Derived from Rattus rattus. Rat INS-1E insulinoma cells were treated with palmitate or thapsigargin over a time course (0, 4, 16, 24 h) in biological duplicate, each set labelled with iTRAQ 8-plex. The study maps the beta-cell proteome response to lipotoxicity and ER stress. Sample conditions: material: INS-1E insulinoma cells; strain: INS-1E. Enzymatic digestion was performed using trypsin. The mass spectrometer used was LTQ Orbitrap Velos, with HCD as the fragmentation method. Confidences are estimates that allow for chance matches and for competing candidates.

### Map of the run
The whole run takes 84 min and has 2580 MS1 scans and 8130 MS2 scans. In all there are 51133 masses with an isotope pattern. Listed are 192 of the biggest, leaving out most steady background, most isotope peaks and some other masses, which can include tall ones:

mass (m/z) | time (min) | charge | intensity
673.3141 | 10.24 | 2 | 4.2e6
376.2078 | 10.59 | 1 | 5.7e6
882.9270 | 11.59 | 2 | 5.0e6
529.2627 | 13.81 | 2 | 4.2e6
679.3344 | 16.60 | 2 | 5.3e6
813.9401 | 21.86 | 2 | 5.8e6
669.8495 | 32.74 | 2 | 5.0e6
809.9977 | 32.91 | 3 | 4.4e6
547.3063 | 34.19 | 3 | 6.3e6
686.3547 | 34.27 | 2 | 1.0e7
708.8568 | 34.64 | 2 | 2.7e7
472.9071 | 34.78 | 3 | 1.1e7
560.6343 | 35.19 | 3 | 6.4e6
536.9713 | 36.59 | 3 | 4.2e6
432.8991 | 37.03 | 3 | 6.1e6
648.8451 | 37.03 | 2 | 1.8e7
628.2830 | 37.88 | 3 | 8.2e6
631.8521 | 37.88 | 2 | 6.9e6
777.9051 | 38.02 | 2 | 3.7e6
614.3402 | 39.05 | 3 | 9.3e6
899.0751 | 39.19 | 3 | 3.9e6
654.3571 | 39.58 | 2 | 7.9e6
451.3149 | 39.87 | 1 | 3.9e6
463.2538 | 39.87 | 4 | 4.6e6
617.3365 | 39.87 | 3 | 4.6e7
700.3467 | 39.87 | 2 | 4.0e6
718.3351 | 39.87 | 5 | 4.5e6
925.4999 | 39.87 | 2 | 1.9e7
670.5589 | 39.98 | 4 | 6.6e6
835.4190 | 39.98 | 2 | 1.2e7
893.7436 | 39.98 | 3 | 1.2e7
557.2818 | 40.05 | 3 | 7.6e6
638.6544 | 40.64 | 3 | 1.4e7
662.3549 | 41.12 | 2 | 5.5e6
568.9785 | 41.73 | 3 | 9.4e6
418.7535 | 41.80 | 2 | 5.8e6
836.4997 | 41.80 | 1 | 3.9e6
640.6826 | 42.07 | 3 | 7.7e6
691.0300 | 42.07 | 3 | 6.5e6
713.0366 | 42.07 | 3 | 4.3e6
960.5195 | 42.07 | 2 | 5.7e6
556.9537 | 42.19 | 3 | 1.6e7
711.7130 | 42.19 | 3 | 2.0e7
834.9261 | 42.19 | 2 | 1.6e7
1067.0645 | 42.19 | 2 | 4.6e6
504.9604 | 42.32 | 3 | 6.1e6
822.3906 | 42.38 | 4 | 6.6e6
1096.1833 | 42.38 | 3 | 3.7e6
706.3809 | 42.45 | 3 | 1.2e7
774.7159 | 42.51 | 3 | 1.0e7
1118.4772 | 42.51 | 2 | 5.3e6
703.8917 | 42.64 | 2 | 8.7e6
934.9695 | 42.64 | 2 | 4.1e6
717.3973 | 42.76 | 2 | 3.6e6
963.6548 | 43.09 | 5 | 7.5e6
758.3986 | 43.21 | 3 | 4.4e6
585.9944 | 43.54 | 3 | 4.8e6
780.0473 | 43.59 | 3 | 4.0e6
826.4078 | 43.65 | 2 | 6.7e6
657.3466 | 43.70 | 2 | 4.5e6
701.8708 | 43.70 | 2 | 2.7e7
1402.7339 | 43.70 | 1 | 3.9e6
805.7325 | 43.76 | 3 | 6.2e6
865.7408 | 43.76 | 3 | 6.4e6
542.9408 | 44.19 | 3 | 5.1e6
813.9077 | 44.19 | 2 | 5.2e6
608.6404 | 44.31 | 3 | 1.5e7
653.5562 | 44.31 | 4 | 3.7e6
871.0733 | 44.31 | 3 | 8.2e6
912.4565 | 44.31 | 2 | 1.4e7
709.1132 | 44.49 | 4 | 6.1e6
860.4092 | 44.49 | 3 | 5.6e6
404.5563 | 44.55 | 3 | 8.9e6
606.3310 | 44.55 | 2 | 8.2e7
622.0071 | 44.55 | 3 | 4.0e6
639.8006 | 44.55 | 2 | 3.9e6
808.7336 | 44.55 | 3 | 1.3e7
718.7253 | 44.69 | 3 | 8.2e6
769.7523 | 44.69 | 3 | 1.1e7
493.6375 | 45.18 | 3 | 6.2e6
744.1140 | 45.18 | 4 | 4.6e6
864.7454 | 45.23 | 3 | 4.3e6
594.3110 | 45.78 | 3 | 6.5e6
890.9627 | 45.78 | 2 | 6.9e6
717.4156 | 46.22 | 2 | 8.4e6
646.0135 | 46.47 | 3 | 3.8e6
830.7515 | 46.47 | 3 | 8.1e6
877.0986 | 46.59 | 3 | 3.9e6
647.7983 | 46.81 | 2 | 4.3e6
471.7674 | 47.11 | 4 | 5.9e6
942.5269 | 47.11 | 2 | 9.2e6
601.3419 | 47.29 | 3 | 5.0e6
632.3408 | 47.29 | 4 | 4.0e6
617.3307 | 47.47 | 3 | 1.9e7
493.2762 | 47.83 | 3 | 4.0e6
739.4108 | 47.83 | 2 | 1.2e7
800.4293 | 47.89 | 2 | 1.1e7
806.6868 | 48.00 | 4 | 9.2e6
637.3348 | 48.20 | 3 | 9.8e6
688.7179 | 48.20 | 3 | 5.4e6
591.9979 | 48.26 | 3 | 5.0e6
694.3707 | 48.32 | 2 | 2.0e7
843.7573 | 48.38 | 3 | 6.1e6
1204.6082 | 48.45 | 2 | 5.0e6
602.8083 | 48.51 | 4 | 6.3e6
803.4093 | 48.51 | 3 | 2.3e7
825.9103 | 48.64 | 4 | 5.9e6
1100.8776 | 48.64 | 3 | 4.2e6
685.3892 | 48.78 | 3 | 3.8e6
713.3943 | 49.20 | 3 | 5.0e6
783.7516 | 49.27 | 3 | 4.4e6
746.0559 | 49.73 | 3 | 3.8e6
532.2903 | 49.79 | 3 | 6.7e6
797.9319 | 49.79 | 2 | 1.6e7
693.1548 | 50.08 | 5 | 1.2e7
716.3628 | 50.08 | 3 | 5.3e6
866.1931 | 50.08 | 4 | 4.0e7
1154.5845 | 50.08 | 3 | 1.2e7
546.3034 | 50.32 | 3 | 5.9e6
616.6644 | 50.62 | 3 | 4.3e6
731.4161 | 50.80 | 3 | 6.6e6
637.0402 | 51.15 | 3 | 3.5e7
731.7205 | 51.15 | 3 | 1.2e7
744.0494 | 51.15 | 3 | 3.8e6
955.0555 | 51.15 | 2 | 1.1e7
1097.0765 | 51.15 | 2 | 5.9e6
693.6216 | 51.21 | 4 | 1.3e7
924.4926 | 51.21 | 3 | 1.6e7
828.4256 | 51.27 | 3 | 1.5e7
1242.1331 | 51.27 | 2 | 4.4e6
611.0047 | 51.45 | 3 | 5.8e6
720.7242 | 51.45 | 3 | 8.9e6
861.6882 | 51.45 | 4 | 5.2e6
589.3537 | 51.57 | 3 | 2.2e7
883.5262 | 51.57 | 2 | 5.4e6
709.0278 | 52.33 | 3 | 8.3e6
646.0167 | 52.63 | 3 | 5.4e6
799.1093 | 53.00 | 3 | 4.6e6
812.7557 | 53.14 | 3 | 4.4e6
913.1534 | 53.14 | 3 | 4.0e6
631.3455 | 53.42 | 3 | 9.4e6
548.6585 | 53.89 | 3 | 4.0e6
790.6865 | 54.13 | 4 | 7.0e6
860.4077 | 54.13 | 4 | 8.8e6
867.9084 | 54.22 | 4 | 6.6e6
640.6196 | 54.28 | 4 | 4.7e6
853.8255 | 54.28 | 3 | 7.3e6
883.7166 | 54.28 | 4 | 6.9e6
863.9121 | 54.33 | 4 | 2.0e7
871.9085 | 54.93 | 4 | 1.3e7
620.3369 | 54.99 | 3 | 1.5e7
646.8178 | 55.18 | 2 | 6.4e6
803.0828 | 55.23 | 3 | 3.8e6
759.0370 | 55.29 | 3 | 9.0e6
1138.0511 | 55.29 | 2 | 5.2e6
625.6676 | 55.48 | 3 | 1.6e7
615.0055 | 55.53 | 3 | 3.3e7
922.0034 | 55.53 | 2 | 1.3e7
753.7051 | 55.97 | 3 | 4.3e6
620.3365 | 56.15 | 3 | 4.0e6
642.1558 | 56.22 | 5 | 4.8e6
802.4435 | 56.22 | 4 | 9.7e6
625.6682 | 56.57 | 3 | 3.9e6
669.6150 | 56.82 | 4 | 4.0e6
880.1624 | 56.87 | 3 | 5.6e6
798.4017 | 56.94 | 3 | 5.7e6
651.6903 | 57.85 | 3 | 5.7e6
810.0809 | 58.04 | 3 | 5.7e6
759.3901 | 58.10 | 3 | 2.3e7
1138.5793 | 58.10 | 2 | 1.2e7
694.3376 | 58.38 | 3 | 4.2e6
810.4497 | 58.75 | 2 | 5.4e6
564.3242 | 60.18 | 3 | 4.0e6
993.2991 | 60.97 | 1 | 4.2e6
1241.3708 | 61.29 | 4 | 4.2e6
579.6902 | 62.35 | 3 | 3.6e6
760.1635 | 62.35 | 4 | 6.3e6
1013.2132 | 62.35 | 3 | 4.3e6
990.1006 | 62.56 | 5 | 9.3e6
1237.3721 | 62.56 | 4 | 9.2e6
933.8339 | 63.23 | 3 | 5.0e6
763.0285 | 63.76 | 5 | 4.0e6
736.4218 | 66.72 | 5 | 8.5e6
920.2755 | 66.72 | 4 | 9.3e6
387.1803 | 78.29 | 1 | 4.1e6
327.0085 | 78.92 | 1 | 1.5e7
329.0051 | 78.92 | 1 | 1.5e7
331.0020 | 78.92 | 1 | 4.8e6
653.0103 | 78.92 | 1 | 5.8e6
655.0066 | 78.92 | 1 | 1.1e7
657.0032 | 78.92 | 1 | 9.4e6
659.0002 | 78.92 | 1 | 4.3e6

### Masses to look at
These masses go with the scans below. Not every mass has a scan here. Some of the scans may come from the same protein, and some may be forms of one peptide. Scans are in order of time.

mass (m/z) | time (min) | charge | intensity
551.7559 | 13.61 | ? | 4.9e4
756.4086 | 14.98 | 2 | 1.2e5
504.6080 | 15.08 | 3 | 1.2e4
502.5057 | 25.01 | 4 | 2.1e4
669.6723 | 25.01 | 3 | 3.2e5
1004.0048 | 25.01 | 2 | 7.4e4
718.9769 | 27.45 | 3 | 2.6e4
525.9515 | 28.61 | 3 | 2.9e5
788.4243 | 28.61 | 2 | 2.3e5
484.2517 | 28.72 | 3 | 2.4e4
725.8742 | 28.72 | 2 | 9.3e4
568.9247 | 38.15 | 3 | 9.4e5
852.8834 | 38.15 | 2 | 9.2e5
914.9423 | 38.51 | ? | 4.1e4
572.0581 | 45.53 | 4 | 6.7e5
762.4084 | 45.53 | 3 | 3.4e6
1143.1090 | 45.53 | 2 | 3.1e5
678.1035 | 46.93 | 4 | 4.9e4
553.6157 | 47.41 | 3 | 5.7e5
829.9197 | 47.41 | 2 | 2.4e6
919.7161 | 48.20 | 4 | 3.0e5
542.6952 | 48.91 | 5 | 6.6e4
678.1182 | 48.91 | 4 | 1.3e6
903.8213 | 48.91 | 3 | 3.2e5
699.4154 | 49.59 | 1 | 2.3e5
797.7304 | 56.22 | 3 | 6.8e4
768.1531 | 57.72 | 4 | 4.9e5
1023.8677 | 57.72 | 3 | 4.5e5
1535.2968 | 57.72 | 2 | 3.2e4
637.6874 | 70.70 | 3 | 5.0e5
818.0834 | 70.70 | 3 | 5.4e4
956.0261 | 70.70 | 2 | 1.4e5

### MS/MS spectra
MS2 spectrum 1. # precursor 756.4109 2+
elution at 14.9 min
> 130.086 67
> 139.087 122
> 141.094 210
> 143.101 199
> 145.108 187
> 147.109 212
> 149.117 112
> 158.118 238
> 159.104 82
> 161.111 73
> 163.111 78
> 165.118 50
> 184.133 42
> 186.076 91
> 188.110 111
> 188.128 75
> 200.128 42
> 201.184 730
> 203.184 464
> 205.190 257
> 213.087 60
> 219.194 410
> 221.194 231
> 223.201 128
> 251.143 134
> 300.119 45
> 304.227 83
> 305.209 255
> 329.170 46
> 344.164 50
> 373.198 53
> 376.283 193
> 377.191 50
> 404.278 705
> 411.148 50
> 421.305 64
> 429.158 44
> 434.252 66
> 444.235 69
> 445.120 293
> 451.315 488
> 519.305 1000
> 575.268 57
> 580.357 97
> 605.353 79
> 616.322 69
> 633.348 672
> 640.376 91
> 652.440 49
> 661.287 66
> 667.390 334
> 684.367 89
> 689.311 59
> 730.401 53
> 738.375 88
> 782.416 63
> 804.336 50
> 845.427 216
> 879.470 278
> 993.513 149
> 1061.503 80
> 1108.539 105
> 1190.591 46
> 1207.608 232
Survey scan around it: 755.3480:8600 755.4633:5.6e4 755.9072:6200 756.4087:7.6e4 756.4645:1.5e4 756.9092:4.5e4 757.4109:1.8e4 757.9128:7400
Fragment ions: 451.32: y1 +K(+304.21); 580.36: y2 +E; 667.39: y3 +S; 782.42: y4 +D; 879.47: y5 +P; 993.51: y6 +N; 1108.54: y7 +D; 404.28: b1 +(+304.21)-V; 519.31: b2 +D; 633.35: b3 +N; 730.40: b4 +P; 845.43: b5 +D; 1061.50: b7 +SE; 616.32: b3-NH3; 376.28: a1; 605.35: a3; 213.09: int. PD; 300.12: int. PDS; 429.16: int. PDSE; 305.21: tag ion
Peptide call: (+304.21)-VDNPDSEK(+304.21)
Confidence: 99%
Other possibilities: none

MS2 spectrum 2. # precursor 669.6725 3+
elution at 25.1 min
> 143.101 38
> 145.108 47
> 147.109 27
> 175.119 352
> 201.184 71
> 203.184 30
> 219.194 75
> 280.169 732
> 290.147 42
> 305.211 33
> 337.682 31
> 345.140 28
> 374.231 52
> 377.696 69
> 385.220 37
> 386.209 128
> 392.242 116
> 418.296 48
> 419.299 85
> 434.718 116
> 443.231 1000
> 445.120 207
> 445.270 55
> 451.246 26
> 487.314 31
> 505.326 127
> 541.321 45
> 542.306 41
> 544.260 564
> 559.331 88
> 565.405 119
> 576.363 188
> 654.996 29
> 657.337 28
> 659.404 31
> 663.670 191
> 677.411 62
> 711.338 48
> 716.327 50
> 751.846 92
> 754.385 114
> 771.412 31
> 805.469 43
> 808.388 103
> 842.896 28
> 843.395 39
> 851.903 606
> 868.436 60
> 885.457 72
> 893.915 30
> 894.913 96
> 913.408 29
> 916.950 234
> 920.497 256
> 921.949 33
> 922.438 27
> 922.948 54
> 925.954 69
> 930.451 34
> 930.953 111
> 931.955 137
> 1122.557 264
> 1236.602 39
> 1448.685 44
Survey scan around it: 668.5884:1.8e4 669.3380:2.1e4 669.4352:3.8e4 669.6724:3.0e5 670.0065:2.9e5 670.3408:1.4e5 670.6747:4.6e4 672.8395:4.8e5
Fragment ions: 175.12: y1 +R; 290.15: y2 +D; 559.33: y4 +LR; 280.17: y4++; 337.68: y5++ +D; 771.41: y6 +P; 386.21: y6++; 885.46: y7 +N; 443.23: y7++; 544.26: y9++ +SD; 716.33: y12++ +TQD; 751.85: y13++ +A; 808.39: y14++ +L; 392.24: b1 +(+304.21)-S; 505.33: b2 +L; 576.36: b3 +A; 677.41: b4 +T; 805.47: b5 +Q; 920.50: b6 +D; 1122.56: b8 +SD; 1236.60: b9 +N; 1448.69: b11 +PD; 916.95: b14++ +LRD; 541.32: y4-H2O; 542.31: y4-NH3; 657.34: y5-NH3; 754.39: y6-NH3; 377.70: y6-NH3++; 434.72: y7-NH3++; 487.31: b2-H2O; 659.40: b4-H2O; 663.67: precursor-H2O+++; 345.14: int. TQD; 385.22: int. DLR; 305.21: tag ion
Peptide call: (+304.21)-SLATQDSDNPDLRDR
Confidence: 99%
Other possibilities: none

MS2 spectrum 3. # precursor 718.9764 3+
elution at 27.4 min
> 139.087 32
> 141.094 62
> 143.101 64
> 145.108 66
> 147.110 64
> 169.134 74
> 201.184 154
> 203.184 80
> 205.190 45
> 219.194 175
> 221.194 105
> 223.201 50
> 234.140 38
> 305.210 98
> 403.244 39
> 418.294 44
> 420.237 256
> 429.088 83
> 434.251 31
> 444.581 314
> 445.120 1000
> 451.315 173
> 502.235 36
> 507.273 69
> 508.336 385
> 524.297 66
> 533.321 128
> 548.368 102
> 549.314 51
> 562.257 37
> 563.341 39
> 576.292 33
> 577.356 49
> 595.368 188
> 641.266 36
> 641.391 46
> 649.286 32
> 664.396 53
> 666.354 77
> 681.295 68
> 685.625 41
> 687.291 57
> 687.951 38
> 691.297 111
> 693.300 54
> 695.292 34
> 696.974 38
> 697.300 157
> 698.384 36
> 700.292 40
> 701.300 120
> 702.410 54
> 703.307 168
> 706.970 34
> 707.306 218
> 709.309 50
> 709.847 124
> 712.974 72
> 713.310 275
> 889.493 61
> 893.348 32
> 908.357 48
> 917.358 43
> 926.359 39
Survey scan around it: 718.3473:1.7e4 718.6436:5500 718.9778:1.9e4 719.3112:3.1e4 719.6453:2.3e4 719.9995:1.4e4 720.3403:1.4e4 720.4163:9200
Fragment ions: none made
Peptide call: unidentified

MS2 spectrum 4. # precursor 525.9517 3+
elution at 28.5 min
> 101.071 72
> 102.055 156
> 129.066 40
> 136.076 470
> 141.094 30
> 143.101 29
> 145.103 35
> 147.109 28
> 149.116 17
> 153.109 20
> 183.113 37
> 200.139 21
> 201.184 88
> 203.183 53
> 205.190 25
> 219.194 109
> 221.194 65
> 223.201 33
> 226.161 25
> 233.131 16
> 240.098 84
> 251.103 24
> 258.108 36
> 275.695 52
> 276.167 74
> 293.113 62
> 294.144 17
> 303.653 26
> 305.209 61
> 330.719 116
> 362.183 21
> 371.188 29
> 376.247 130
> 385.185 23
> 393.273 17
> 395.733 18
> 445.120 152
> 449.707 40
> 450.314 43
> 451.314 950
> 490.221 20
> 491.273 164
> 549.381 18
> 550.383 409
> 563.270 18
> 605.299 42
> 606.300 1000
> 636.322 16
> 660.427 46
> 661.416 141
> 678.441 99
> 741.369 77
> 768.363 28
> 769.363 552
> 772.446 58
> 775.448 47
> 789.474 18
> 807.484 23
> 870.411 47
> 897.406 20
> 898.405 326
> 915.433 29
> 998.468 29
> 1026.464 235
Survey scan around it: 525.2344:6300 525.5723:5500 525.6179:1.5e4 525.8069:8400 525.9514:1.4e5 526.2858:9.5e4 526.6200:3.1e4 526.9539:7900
Fragment ions: 451.31: y1 +K(+304.21); 226.16: y1++; 550.38: y2 +V; 275.70: y2++; 678.44: y3 +Q; 807.48: y4 +E; 376.25: b1 +(+304.21)-A; 491.27: b2 +D; 606.30: b3 +D; 769.36: b4 +Y; 898.41: b5 +E; 1026.46: b6 +Q; 660.43: y3-H2O; 661.42: y3-NH3; 789.47: y4-H2O; 395.73: y4-NH3++; 741.37: a4; 870.41: a5; 998.47: a6; 240.10: int. EQ-H2O; 258.11: int. EQ; 293.11: int. YE; 101.07: imm. Q; 102.06: imm. E; 136.08: imm. Y; 305.21: tag ion
Peptide call: (+304.21)-ADDYEQVK(+304.21)
Confidence: 99%
Other possibilities: none

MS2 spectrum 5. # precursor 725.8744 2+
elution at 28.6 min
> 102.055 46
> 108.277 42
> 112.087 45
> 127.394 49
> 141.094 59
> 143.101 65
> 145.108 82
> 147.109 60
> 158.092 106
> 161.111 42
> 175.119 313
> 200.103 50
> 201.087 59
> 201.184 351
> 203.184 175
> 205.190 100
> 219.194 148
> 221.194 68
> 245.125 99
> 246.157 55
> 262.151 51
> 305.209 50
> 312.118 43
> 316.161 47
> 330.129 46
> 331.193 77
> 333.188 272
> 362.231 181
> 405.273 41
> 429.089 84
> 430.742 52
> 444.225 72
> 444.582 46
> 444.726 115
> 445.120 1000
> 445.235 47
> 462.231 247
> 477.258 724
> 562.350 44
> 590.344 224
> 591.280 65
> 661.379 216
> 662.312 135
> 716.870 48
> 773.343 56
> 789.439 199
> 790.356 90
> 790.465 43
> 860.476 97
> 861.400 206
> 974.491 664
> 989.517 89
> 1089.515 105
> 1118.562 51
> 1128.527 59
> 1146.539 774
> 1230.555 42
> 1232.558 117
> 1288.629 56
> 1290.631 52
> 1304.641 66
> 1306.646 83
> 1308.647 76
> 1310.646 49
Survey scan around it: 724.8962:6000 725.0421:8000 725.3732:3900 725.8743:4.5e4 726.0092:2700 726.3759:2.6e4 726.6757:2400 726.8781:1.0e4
Fragment ions: 175.12: y1 +R; 262.15: y2 +S; 333.19: y3 +A; 462.23: y4 +E; 591.28: y5 +E; 662.31: y6 +A; 790.36: y7 +Q; 861.40: y8 +A; 974.49: y9 +L; 1089.52: y10 +D; 362.23: b1 +(+304.21)-G; 477.26: b2 +D; 590.34: b3 +L; 661.38: b4 +A; 789.44: b5 +Q; 860.48: b6 +A; 989.52: b7 +E; 1118.56: b8 +E; 158.09: y1-NH3; 245.13: y2-NH3; 316.16: y3-NH3; 444.23: y4-H2O; 773.34: y7-NH3; 562.35: a3; 716.87: precursor-H2O++; 200.10: int. AQ; 201.09: int. AE; 312.12: int. AEE-H2O; 330.13: int. AEE; 102.06: imm. E; 112.09: imm. R-NH3; 305.21: tag ion
Peptide call: (+304.21)-GDLAQAEEASR
Confidence: 99%
Other possibilities: none

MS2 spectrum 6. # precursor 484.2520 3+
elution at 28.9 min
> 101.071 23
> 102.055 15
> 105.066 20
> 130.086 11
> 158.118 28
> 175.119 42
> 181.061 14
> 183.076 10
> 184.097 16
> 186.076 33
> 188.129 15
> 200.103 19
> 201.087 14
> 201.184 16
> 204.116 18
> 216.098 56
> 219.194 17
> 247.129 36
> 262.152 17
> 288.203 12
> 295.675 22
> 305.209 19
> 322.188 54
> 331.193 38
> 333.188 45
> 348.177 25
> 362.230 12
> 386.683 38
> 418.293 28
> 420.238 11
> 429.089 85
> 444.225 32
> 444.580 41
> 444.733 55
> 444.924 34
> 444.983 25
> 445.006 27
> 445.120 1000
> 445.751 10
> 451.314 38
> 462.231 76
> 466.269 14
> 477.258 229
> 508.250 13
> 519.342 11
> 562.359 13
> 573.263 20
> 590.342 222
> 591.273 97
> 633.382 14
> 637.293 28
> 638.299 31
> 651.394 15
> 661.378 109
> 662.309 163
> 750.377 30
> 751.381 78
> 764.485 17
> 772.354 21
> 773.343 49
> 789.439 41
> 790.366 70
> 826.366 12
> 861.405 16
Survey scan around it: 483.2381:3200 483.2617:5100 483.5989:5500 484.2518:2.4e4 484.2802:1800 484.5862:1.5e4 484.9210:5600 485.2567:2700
The same neutral mass as scan 5, at another charge and at about the same time. The peaks in common include scan 5's y1, y2, y3, y4, y5, y6, y7 and y8.
Fragment ions: 175.12: y1 +R; 262.15: y2 +S; 333.19: y3 +A; 462.23: y4 +E; 591.27: y5 +E; 662.31: y6 +A; 790.37: y7 +Q; 861.41: y8 +A; 362.23: b1 +(+304.21)-G; 477.26: b2 +D; 590.34: b3 +L; 661.38: b4 +A; 789.44: b5 +Q; 444.23: y4-H2O; 573.26: y5-H2O; 772.35: y7-H2O; 773.34: y7-NH3; 386.68: y7-H2O++; 633.38: a4; 101.07: imm. Q; 102.06: imm. E; 305.21: tag ion
Peptide call: (+304.21)-GDLAQAEEASR
Confidence: 99%
Other possibilities: none

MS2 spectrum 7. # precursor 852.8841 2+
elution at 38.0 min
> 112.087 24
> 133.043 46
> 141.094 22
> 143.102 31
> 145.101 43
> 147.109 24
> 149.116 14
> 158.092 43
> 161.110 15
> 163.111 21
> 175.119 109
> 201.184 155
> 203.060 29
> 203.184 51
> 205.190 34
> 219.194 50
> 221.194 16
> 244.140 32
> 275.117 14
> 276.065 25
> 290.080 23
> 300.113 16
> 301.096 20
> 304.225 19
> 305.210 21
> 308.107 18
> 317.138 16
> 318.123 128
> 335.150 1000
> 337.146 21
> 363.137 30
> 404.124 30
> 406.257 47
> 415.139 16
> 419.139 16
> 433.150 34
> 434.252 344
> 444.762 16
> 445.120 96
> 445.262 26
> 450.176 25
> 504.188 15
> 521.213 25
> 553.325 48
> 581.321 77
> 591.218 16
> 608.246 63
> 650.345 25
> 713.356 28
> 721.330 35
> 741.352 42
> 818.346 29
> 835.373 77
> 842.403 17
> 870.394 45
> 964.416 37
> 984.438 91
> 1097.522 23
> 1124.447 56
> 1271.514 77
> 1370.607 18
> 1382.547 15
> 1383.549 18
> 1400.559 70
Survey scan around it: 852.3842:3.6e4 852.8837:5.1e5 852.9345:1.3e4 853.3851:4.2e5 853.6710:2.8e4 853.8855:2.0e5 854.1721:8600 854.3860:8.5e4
Fragment ions: 175.12: y1 +R; 335.15: y2 +C(+57.02); 450.18: y3 +D; 521.21: y4 +A; 608.25: y5 +S; 721.33: y6 +L; 835.37: y7 +N; 964.42: y8 +E; 1124.45: y9 +C(+57.02); 1271.51: y10 +F; 434.25: b1 +(+304.21)-E; 581.32: b2 +F; 741.35: b3 +C(+57.02); 870.39: b4 +E; 984.44: b5 +N; 1097.52: b6 +L; 1370.61: b9 +SAD; 158.09: y1-NH3; 317.14: y2-H2O; 318.12: y2-NH3; 433.15: y3-NH3; 504.19: y4-NH3; 591.22: y5-NH3; 818.35: y7-NH3; 406.26: a1; 553.33: a2; 713.36: a3; 842.40: a4; 276.07: int. DC(+57.02); 290.08: int. C(+57.02)E; 308.11: int. FC(+57.02); 404.12: int. C(+57.02)EN; 112.09: imm. R-NH3; 133.04: imm. C(cam); 305.21: tag ion
Peptide call: (+304.21)-EFC(+57.02)ENLSADC(+57.02)R
Confidence: 99%
Other possibilities: none

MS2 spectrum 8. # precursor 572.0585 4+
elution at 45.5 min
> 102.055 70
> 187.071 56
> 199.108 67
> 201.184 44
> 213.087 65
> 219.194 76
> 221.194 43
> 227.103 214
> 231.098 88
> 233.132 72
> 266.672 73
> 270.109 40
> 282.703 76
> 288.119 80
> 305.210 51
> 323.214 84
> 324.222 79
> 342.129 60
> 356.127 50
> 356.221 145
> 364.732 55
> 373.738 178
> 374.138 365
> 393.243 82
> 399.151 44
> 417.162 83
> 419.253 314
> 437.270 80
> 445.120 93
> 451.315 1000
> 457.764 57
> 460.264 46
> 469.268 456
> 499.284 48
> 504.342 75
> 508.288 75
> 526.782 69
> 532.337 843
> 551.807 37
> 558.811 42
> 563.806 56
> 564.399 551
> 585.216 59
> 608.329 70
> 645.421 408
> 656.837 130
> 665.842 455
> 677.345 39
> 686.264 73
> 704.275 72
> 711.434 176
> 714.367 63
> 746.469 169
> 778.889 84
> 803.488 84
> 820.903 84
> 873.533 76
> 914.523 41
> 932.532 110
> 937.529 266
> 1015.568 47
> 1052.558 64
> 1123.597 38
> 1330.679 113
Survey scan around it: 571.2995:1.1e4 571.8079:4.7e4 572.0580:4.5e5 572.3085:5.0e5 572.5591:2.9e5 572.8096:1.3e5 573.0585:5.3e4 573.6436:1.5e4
Fragment ions: 451.32: y1 +K(+304.21); 564.40: y2 +I; 282.70: y2++; 711.43: y3 +M(+15.99); 356.22: y3++; 937.53: y5 +PE; 469.27: y5++; 1052.56: y6 +D; 526.78: y6++; 1123.60: y7 +A; 677.35: y9++ +TE; 820.90: y12++ +TGE; 419.25: b1 +(+304.21)-N; 532.34: b2 +L; 645.42: b3 +L; 746.47: b4 +T; 803.49: b5 +G; 932.53: b6 +E; 324.22: y3-CH4SO++; 873.53: y5-CH4SO; 437.27: y5-CH4SO++; 460.26: y5-H2O++; 914.52: b6-H2O; 1015.57: b7-H2O; 1330.68: b10-H2O; 504.34: a2; 187.07: int. GE; 199.11: int. PE-CO; 213.09: int. DP; 227.10: int. PE; 231.10: int. ET; 270.11: int. TGE-H2O; 288.12: int. TGE; 342.13: int. DPE; 356.13: int. PEM(+15.99)-H2O; 374.14: int. PEM(+15.99); 417.16: int. GETE; 102.06: imm. E; 305.21: tag ion
Peptide call: (+304.21)-NLLTGETEADPEM(+15.99)IK(+304.21)
Confidence: 99%
Other possibilities: none

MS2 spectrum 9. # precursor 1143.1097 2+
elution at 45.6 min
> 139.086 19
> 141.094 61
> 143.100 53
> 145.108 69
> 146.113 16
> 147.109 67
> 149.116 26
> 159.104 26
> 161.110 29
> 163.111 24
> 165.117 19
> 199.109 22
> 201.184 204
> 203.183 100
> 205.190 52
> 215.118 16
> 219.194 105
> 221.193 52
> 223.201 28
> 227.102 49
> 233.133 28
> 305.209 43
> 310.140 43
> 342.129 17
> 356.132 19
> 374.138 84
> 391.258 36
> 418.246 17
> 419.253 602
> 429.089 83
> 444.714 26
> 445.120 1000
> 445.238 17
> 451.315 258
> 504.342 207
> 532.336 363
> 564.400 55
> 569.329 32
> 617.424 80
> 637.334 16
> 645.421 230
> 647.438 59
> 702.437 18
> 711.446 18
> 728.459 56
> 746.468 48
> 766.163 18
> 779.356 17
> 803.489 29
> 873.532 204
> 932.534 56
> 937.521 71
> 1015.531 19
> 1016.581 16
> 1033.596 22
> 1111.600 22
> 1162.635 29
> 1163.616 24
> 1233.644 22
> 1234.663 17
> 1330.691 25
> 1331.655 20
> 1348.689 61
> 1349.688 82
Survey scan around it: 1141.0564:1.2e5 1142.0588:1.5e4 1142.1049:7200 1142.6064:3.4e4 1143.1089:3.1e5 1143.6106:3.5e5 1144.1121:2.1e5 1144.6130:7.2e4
The same neutral mass as scan 8, in a different charge state and at about the same time. Shared peaks include that scan's b3, b4, b5, b6, y1, y2, y3 and y5.
Fragment ions: 451.32: y1 +K(+304.21); 564.40: y2 +I; 711.45: y3 +M(+15.99); 937.52: y5 +PE; 419.25: b1 +(+304.21)-N; 532.34: b2 +L; 645.42: b3 +L; 746.47: b4 +T; 803.49: b5 +G; 932.53: b6 +E; 1033.60: b7 +T; 1162.64: b8 +E; 1233.64: b9 +A; 1348.69: b10 +D; 647.44: y3-CH4SO; 873.53: y5-CH4SO; 728.46: b4-H2O; 1330.69: b10-H2O; 1331.66: b10-NH3; 391.26: a1; 504.34: a2; 617.42: a3; 199.11: int. PE-CO; 227.10: int. PE; 342.13: int. DPE; 356.13: int. PEM(+15.99)-H2O; 374.14: int. PEM(+15.99); 305.21: tag ion; 1234.66: b9 M+1; 1349.69: b10 M+1
Peptide call: (+304.21)-NLLTGETEADPEM(+15.99)IK(+304.21)
Confidence: 99%
Other possibilities: none

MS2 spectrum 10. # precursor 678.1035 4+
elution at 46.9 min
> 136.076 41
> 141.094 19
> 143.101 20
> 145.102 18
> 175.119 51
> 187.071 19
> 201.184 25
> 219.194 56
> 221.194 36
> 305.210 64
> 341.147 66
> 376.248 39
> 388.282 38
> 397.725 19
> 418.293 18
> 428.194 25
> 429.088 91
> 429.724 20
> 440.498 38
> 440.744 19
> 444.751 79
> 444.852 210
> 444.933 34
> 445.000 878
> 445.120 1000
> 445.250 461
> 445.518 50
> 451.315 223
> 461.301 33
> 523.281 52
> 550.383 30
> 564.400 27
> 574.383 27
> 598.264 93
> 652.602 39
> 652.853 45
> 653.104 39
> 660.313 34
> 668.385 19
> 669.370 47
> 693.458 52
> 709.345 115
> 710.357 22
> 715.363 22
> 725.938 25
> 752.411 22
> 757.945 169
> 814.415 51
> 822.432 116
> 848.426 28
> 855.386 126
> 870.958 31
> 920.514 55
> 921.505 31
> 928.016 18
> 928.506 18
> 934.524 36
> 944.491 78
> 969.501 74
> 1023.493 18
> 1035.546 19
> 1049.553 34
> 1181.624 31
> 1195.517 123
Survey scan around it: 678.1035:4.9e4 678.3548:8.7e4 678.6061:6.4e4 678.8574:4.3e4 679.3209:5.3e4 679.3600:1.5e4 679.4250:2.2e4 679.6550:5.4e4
Fragment ions: 855.39: y8; 428.19: y8++; 1195.52: y12; 598.26: y12++; 814.42: y13++ +K(+304.21); 870.96: y14++ +I; 944.49: y15++ +F; 376.25: b1 +(+304.21)-A; 523.28: b2 +M(+15.99); 709.35: b4 +EG; 822.43: b5 +I; 969.50: b6 +F; 757.95: b8++ +IK(+304.21); 928.02: b12++; 341.15: int. PGAD; 693.46: int. FIK(+304.21); 305.21: tag ion; 710.36: b4 M+1; 928.51: b12++ M+1
Peptide call: (+304.21)-AM(+15.99)EGIFIK(+304.21)PGADPSTGHDEL
Confidence: 90%
Other possibilities: none

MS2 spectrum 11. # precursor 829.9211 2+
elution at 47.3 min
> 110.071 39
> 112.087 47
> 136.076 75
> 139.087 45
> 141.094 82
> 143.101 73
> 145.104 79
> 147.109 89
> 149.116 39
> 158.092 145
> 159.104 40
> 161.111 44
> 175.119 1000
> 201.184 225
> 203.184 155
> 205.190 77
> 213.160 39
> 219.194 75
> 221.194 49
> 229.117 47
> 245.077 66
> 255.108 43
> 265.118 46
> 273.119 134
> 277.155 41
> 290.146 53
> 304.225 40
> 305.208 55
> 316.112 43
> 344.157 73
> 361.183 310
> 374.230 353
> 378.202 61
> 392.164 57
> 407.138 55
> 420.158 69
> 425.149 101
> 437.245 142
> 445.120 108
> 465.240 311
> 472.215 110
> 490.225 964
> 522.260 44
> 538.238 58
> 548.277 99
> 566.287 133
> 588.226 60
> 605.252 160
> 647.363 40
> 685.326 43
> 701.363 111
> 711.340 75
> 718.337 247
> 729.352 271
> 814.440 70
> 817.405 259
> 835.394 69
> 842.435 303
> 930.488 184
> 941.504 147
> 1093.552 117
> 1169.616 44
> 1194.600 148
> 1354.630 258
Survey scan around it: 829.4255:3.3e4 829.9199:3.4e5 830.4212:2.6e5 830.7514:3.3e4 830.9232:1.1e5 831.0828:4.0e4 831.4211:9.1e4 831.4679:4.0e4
Fragment ions: 175.12: y1 +R; 290.15: y2 +D; 361.18: y3 +A; 490.23: y4 +E; 605.25: y5 +D; 718.34: y6 +L; 817.41: y7 +V; 930.49: y8 +L; 1093.55: y9 +Y; 1194.60: y10 +T; 465.24: b1 +(+304.21)-C(+57.02); 566.29: b2 +T; 729.35: b3 +Y; 842.44: b4 +L; 941.50: b5 +V; 1169.62: b7 +LD; 158.09: y1-NH3; 273.12: y2-NH3; 344.16: y3-NH3; 472.22: y4-H2O; 588.23: y5-NH3; 548.28: b2-H2O; 711.34: b3-H2O; 437.25: a1; 701.36: a3; 814.44: a4; 213.16: int. LV; 229.12: int. LD; 245.08: int. DE; 265.12: int. TY; 277.16: int. YL; 316.11: int. DEA; 378.20: int. TYL; 112.09: imm. R-NH3; 136.08: imm. Y; 305.21: tag ion
Peptide call: (+304.21)-C(+57.02)TYLVLDEADR
Confidence: 99%
Other possibilities: none

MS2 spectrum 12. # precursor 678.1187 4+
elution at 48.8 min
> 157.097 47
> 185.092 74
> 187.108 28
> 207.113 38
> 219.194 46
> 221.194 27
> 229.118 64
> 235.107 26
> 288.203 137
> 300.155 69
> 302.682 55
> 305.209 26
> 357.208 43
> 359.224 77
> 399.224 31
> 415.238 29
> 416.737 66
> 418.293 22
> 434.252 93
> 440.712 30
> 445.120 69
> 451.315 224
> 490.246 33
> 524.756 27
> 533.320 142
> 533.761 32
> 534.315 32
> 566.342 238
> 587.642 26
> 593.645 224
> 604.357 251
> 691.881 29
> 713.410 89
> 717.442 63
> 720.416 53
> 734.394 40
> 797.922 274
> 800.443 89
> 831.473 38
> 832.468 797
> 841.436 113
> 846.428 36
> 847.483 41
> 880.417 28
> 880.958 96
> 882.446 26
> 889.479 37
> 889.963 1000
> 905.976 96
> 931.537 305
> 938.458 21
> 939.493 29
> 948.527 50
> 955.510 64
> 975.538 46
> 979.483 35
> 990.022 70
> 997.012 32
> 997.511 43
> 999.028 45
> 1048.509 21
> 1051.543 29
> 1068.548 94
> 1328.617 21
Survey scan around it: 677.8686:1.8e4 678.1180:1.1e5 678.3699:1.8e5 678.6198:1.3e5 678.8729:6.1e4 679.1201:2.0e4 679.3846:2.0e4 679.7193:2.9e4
Fragment ions: 451.32: y1 +K(+304.21); 566.34: y2 +D; 713.41: y3 +F; 357.21: y3++; 800.44: y4 +S; 691.88: y9++; 797.92: y11++ +PD; 889.96: y13++ +PS; 593.65: y13+++; 939.49: y14++ +V; 997.01: y15++ +D; 434.25: b1 +(+304.21)-E; 533.32: b2 +V; 604.36: b3 +A; 717.44: b4 +L; 832.47: b5 +D; 931.54: b6 +V; 905.98: b14++; 955.51: b15++ +V; 999.03: b16++ +S; 880.96: y13-H2O++; 990.02: b16-H2O++; 157.10: int. PS-CO; 185.09: int. PS; 187.11: int. VS; 207.11: int. SF-CO; 229.12: int. LD; 235.11: int. SF; 300.16: int. ALD; 399.22: int. VALD; 305.21: tag ion; 534.32: b2 M+1; 997.51: y15++ M+1
Peptide call: (+304.21)-EVALDVPSPDRTPEVSFDK(+304.21)
Confidence: 99%
Other possibilities: none

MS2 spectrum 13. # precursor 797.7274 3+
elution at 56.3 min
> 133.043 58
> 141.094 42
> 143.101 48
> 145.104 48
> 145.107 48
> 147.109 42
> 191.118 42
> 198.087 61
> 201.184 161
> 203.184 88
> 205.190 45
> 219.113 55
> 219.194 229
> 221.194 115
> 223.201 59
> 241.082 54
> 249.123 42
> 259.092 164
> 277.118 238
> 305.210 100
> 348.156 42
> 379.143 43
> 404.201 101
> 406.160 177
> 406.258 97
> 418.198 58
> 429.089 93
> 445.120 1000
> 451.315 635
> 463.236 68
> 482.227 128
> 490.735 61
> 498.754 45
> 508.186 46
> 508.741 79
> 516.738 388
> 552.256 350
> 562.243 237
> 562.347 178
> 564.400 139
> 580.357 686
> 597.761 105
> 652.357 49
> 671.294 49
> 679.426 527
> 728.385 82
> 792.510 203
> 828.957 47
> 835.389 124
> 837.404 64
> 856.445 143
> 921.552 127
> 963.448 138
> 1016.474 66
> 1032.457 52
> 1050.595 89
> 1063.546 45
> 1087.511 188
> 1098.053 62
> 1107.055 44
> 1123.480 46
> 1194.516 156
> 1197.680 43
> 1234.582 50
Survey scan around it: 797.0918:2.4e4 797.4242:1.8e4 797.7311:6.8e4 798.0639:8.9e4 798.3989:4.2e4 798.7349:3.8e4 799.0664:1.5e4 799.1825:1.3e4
Fragment ions: none made
Peptide call: no peptide assigned

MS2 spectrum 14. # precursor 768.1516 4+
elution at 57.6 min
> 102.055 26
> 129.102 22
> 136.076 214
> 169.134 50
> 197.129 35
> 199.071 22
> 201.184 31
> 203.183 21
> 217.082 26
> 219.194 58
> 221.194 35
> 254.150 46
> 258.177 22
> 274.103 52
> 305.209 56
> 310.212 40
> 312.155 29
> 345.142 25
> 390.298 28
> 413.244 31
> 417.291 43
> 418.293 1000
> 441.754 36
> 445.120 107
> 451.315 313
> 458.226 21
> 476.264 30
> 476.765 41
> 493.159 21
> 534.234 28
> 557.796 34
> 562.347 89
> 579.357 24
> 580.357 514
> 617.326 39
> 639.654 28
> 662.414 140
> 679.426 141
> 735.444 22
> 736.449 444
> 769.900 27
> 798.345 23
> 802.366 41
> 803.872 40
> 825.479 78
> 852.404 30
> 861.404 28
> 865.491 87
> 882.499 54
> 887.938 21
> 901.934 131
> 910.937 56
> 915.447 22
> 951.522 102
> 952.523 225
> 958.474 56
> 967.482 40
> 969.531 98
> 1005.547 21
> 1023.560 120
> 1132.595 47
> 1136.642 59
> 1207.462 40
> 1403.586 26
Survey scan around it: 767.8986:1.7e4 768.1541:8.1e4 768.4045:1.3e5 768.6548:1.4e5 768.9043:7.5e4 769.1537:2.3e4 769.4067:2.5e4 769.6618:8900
Fragment ions: 451.32: y1 +K(+304.21); 580.36: y2 +E; 679.43: y3 +V; 736.45: y4 +G; 865.49: y5 +E; 952.52: y6 +S; 476.77: y6++; 1023.56: y7 +A; 1136.64: y8 +I; 418.29: b1 +(+304.21)-I; 662.41: b3 +PF; 825.48: b4 +Y; 882.50: b5 +G; 969.53: b6 +S; 1132.60: b7 +Y; 562.35: y2-H2O; 1005.55: y7-H2O; 951.52: b6-H2O; 390.30: a1; 169.13: int. PV-CO; 197.13: int. PV; 199.07: int. SE-H2O; 217.08: int. SE; 274.10: int. SEG; 310.21: int. PVI; 312.16: int. DPV; 345.14: int. ASEG; 493.16: int. TEM(+15.99)D; 102.06: imm. E; 136.08: imm. Y; 305.21: tag ion
Peptide call: (+304.21)-IPFYGSYTEM(+15.99)DPVIIASEGVEK(+304.21)
Confidence: 99%
Other possibilities: none

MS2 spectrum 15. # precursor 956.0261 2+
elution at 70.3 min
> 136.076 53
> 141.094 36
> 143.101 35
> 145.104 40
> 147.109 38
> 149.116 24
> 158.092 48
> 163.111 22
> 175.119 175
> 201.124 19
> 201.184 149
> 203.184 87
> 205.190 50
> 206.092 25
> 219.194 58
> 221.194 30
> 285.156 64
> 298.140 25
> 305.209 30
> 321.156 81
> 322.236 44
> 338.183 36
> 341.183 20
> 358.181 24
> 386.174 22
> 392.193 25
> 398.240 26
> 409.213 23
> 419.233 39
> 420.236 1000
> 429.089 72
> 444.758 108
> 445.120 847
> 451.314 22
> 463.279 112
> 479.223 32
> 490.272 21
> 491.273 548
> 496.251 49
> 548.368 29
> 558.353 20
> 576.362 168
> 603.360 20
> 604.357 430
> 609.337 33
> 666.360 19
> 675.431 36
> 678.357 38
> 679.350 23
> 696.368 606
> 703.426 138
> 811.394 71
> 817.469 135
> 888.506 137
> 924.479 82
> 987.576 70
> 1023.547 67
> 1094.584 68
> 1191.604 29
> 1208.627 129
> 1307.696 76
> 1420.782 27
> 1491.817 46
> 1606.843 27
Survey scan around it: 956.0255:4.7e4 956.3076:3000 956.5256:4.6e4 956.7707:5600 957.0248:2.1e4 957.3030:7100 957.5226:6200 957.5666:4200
Fragment ions: 175.12: y1 +R; 338.18: y2 +Y; 496.25: y4 +SA; 609.34: y5 +L; 696.37: y6 +S; 811.39: y7 +D; 924.48: y8 +I; 1023.55: y9 +V; 1094.58: y10 +A; 1208.63: y11 +N; 1307.70: y12 +V; 1420.78: y13 +L; 1491.82: y14 +A; 420.24: b1 +(+304.21)-D; 491.27: b2 +A; 604.36: b3 +L; 703.43: b4 +V; 817.47: b5 +N; 888.51: b6 +A; 987.58: b7 +V; 158.09: y1-NH3; 321.16: y2-NH3; 392.19: y3-NH3; 479.22: y4-NH3; 678.36: y6-H2O; 1191.60: y11-NH3; 463.28: a2; 576.36: a3; 675.43: a4; 201.12: int. SL; 285.16: int. VNA; 398.24: int. ALVN; 136.08: imm. Y; 305.21: tag ion; 679.35: y6-H2O M+1
Peptide call: (+304.21)-DALVNAVIDSLSAYR
Confidence: 99%
Other possibilities: none

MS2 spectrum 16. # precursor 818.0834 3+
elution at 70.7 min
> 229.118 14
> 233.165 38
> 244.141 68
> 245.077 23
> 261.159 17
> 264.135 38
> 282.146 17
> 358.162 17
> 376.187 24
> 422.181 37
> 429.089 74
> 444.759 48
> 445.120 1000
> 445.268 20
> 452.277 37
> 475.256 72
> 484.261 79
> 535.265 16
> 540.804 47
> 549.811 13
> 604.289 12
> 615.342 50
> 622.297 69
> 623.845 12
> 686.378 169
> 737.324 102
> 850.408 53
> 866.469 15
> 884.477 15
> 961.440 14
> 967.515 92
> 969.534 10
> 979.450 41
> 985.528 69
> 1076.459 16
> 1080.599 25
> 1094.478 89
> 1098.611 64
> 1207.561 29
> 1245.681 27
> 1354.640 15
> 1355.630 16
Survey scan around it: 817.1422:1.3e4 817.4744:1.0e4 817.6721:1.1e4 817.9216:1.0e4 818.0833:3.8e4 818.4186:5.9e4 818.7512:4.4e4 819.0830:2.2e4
Fragment ions: 422.18: y3 +C(+57.02)SR; 535.27: y4 +I; 622.30: y5 +S; 737.32: y6 +D; 850.41: y7 +I; 979.45: y8 +E; 1094.48: y9 +D; 1207.56: y10 +I; 604.29: y10++; 1354.64: y11 +F; 452.28: b1 +(+304.21)-F; 615.34: b2 +Y; 686.38: b3 +A; 884.48: b5 +PT; 985.53: b6 +T; 1098.61: b7 +I; 1245.68: b8 +F; 244.14: y2-H2O; 961.44: y8-H2O; 1076.46: y9-H2O; 866.47: b5-H2O; 967.52: b6-H2O; 1080.60: b7-H2O; 229.12: int. ID; 233.17: int. IF-CO; 245.08: int. DE; 261.16: int. IF; 358.16: int. IDE; 376.19: int. FID; 1355.63: y11 M+1
Peptide call: (+304.21)-FYAPTTIFIDEIDSIC(+57.02)SR
Confidence: 99%
Other possibilities: none

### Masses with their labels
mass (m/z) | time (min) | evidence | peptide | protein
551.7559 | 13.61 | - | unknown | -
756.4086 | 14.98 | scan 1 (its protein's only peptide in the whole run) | (+304.21)-VDNPDSEK(+304.21) | Nup54 (rests on one peptide)
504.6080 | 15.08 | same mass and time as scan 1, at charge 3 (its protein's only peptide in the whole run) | (+304.21)-VDNPDSEK(+304.21) | Nup54 (rests on one peptide)
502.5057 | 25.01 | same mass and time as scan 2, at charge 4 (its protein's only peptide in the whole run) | (+304.21)-SLATQDSDNPDLRDR | Ap1b1 (or a close relative) (rests on one peptide)
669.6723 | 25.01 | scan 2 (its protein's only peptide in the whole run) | (+304.21)-SLATQDSDNPDLRDR | Ap1b1 (or a close relative) (rests on one peptide)
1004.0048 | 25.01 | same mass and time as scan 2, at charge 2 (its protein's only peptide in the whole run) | (+304.21)-SLATQDSDNPDLRDR | Ap1b1 (or a close relative) (rests on one peptide)
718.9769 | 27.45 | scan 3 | unknown | -
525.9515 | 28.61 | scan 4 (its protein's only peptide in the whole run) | (+304.21)-ADDYEQVK(+304.21) | Atp6v0d1 (rests on one peptide)
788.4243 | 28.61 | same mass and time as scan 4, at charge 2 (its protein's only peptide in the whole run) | (+304.21)-ADDYEQVK(+304.21) | Atp6v0d1 (rests on one peptide)
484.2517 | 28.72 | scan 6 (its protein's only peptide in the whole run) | (+304.21)-GDLAQAEEASR | Prrt1b (rests on one peptide)
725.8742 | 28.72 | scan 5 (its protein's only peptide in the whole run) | (+304.21)-GDLAQAEEASR | Prrt1b (rests on one peptide)
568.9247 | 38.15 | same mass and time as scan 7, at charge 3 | (+304.21)-EFC(+57.02)ENLSADC(+57.02)R | Ppp2r1a
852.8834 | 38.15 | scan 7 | (+304.21)-EFC(+57.02)ENLSADC(+57.02)R | Ppp2r1a
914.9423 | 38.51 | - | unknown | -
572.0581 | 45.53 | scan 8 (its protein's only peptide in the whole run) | (+304.21)-NLLTGETEADPEM(+15.99)IK(+304.21) | Clptm1 (rests on one peptide)
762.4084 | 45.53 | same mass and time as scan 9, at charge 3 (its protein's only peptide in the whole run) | (+304.21)-NLLTGETEADPEM(+15.99)IK(+304.21) | Clptm1 (rests on one peptide)
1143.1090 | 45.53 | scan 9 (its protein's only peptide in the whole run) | (+304.21)-NLLTGETEADPEM(+15.99)IK(+304.21) | Clptm1 (rests on one peptide)
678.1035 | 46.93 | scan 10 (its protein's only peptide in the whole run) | (+304.21)-AM(+15.99)EGIFIK(+304.21)PGADPSTGHDEL | Sdf2l1 (rests on one peptide)
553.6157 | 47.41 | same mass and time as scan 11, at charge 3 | (+304.21)-C(+57.02)TYLVLDEADR | Ddx17
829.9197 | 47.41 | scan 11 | (+304.21)-C(+57.02)TYLVLDEADR | Ddx17
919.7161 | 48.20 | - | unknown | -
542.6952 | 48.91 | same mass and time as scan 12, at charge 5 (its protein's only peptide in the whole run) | (+304.21)-EVALDVPSPDRTPEVSFDK(+304.21) | Ndufaf1 (rests on one peptide)
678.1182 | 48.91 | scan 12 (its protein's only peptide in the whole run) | (+304.21)-EVALDVPSPDRTPEVSFDK(+304.21) | Ndufaf1 (rests on one peptide)
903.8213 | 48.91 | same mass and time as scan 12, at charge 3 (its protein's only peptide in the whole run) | (+304.21)-EVALDVPSPDRTPEVSFDK(+304.21) | Ndufaf1 (rests on one peptide)
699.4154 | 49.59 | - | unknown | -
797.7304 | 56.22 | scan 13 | unknown | -
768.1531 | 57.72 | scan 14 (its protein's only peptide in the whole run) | (+304.21)-IPFYGSYTEM(+15.99)DPVIIASEGVEK(+304.21) | Srp54 (rests on one peptide)
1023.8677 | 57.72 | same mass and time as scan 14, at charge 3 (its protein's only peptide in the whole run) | (+304.21)-IPFYGSYTEM(+15.99)DPVIIASEGVEK(+304.21) | Srp54 (rests on one peptide)
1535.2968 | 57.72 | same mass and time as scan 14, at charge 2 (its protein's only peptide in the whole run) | (+304.21)-IPFYGSYTEM(+15.99)DPVIIASEGVEK(+304.21) | Srp54 (rests on one peptide)
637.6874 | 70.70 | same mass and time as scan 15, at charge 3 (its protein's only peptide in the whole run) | (+304.21)-DALVNAVIDSLSAYR | Sec24a (rests on one peptide)
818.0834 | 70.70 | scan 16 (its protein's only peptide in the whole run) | (+304.21)-FYAPTTIFIDEIDSIC(+57.02)SR | Katnal1 (rests on one peptide)
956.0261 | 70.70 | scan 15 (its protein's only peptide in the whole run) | (+304.21)-DALVNAVIDSLSAYR | Sec24a (rests on one peptide)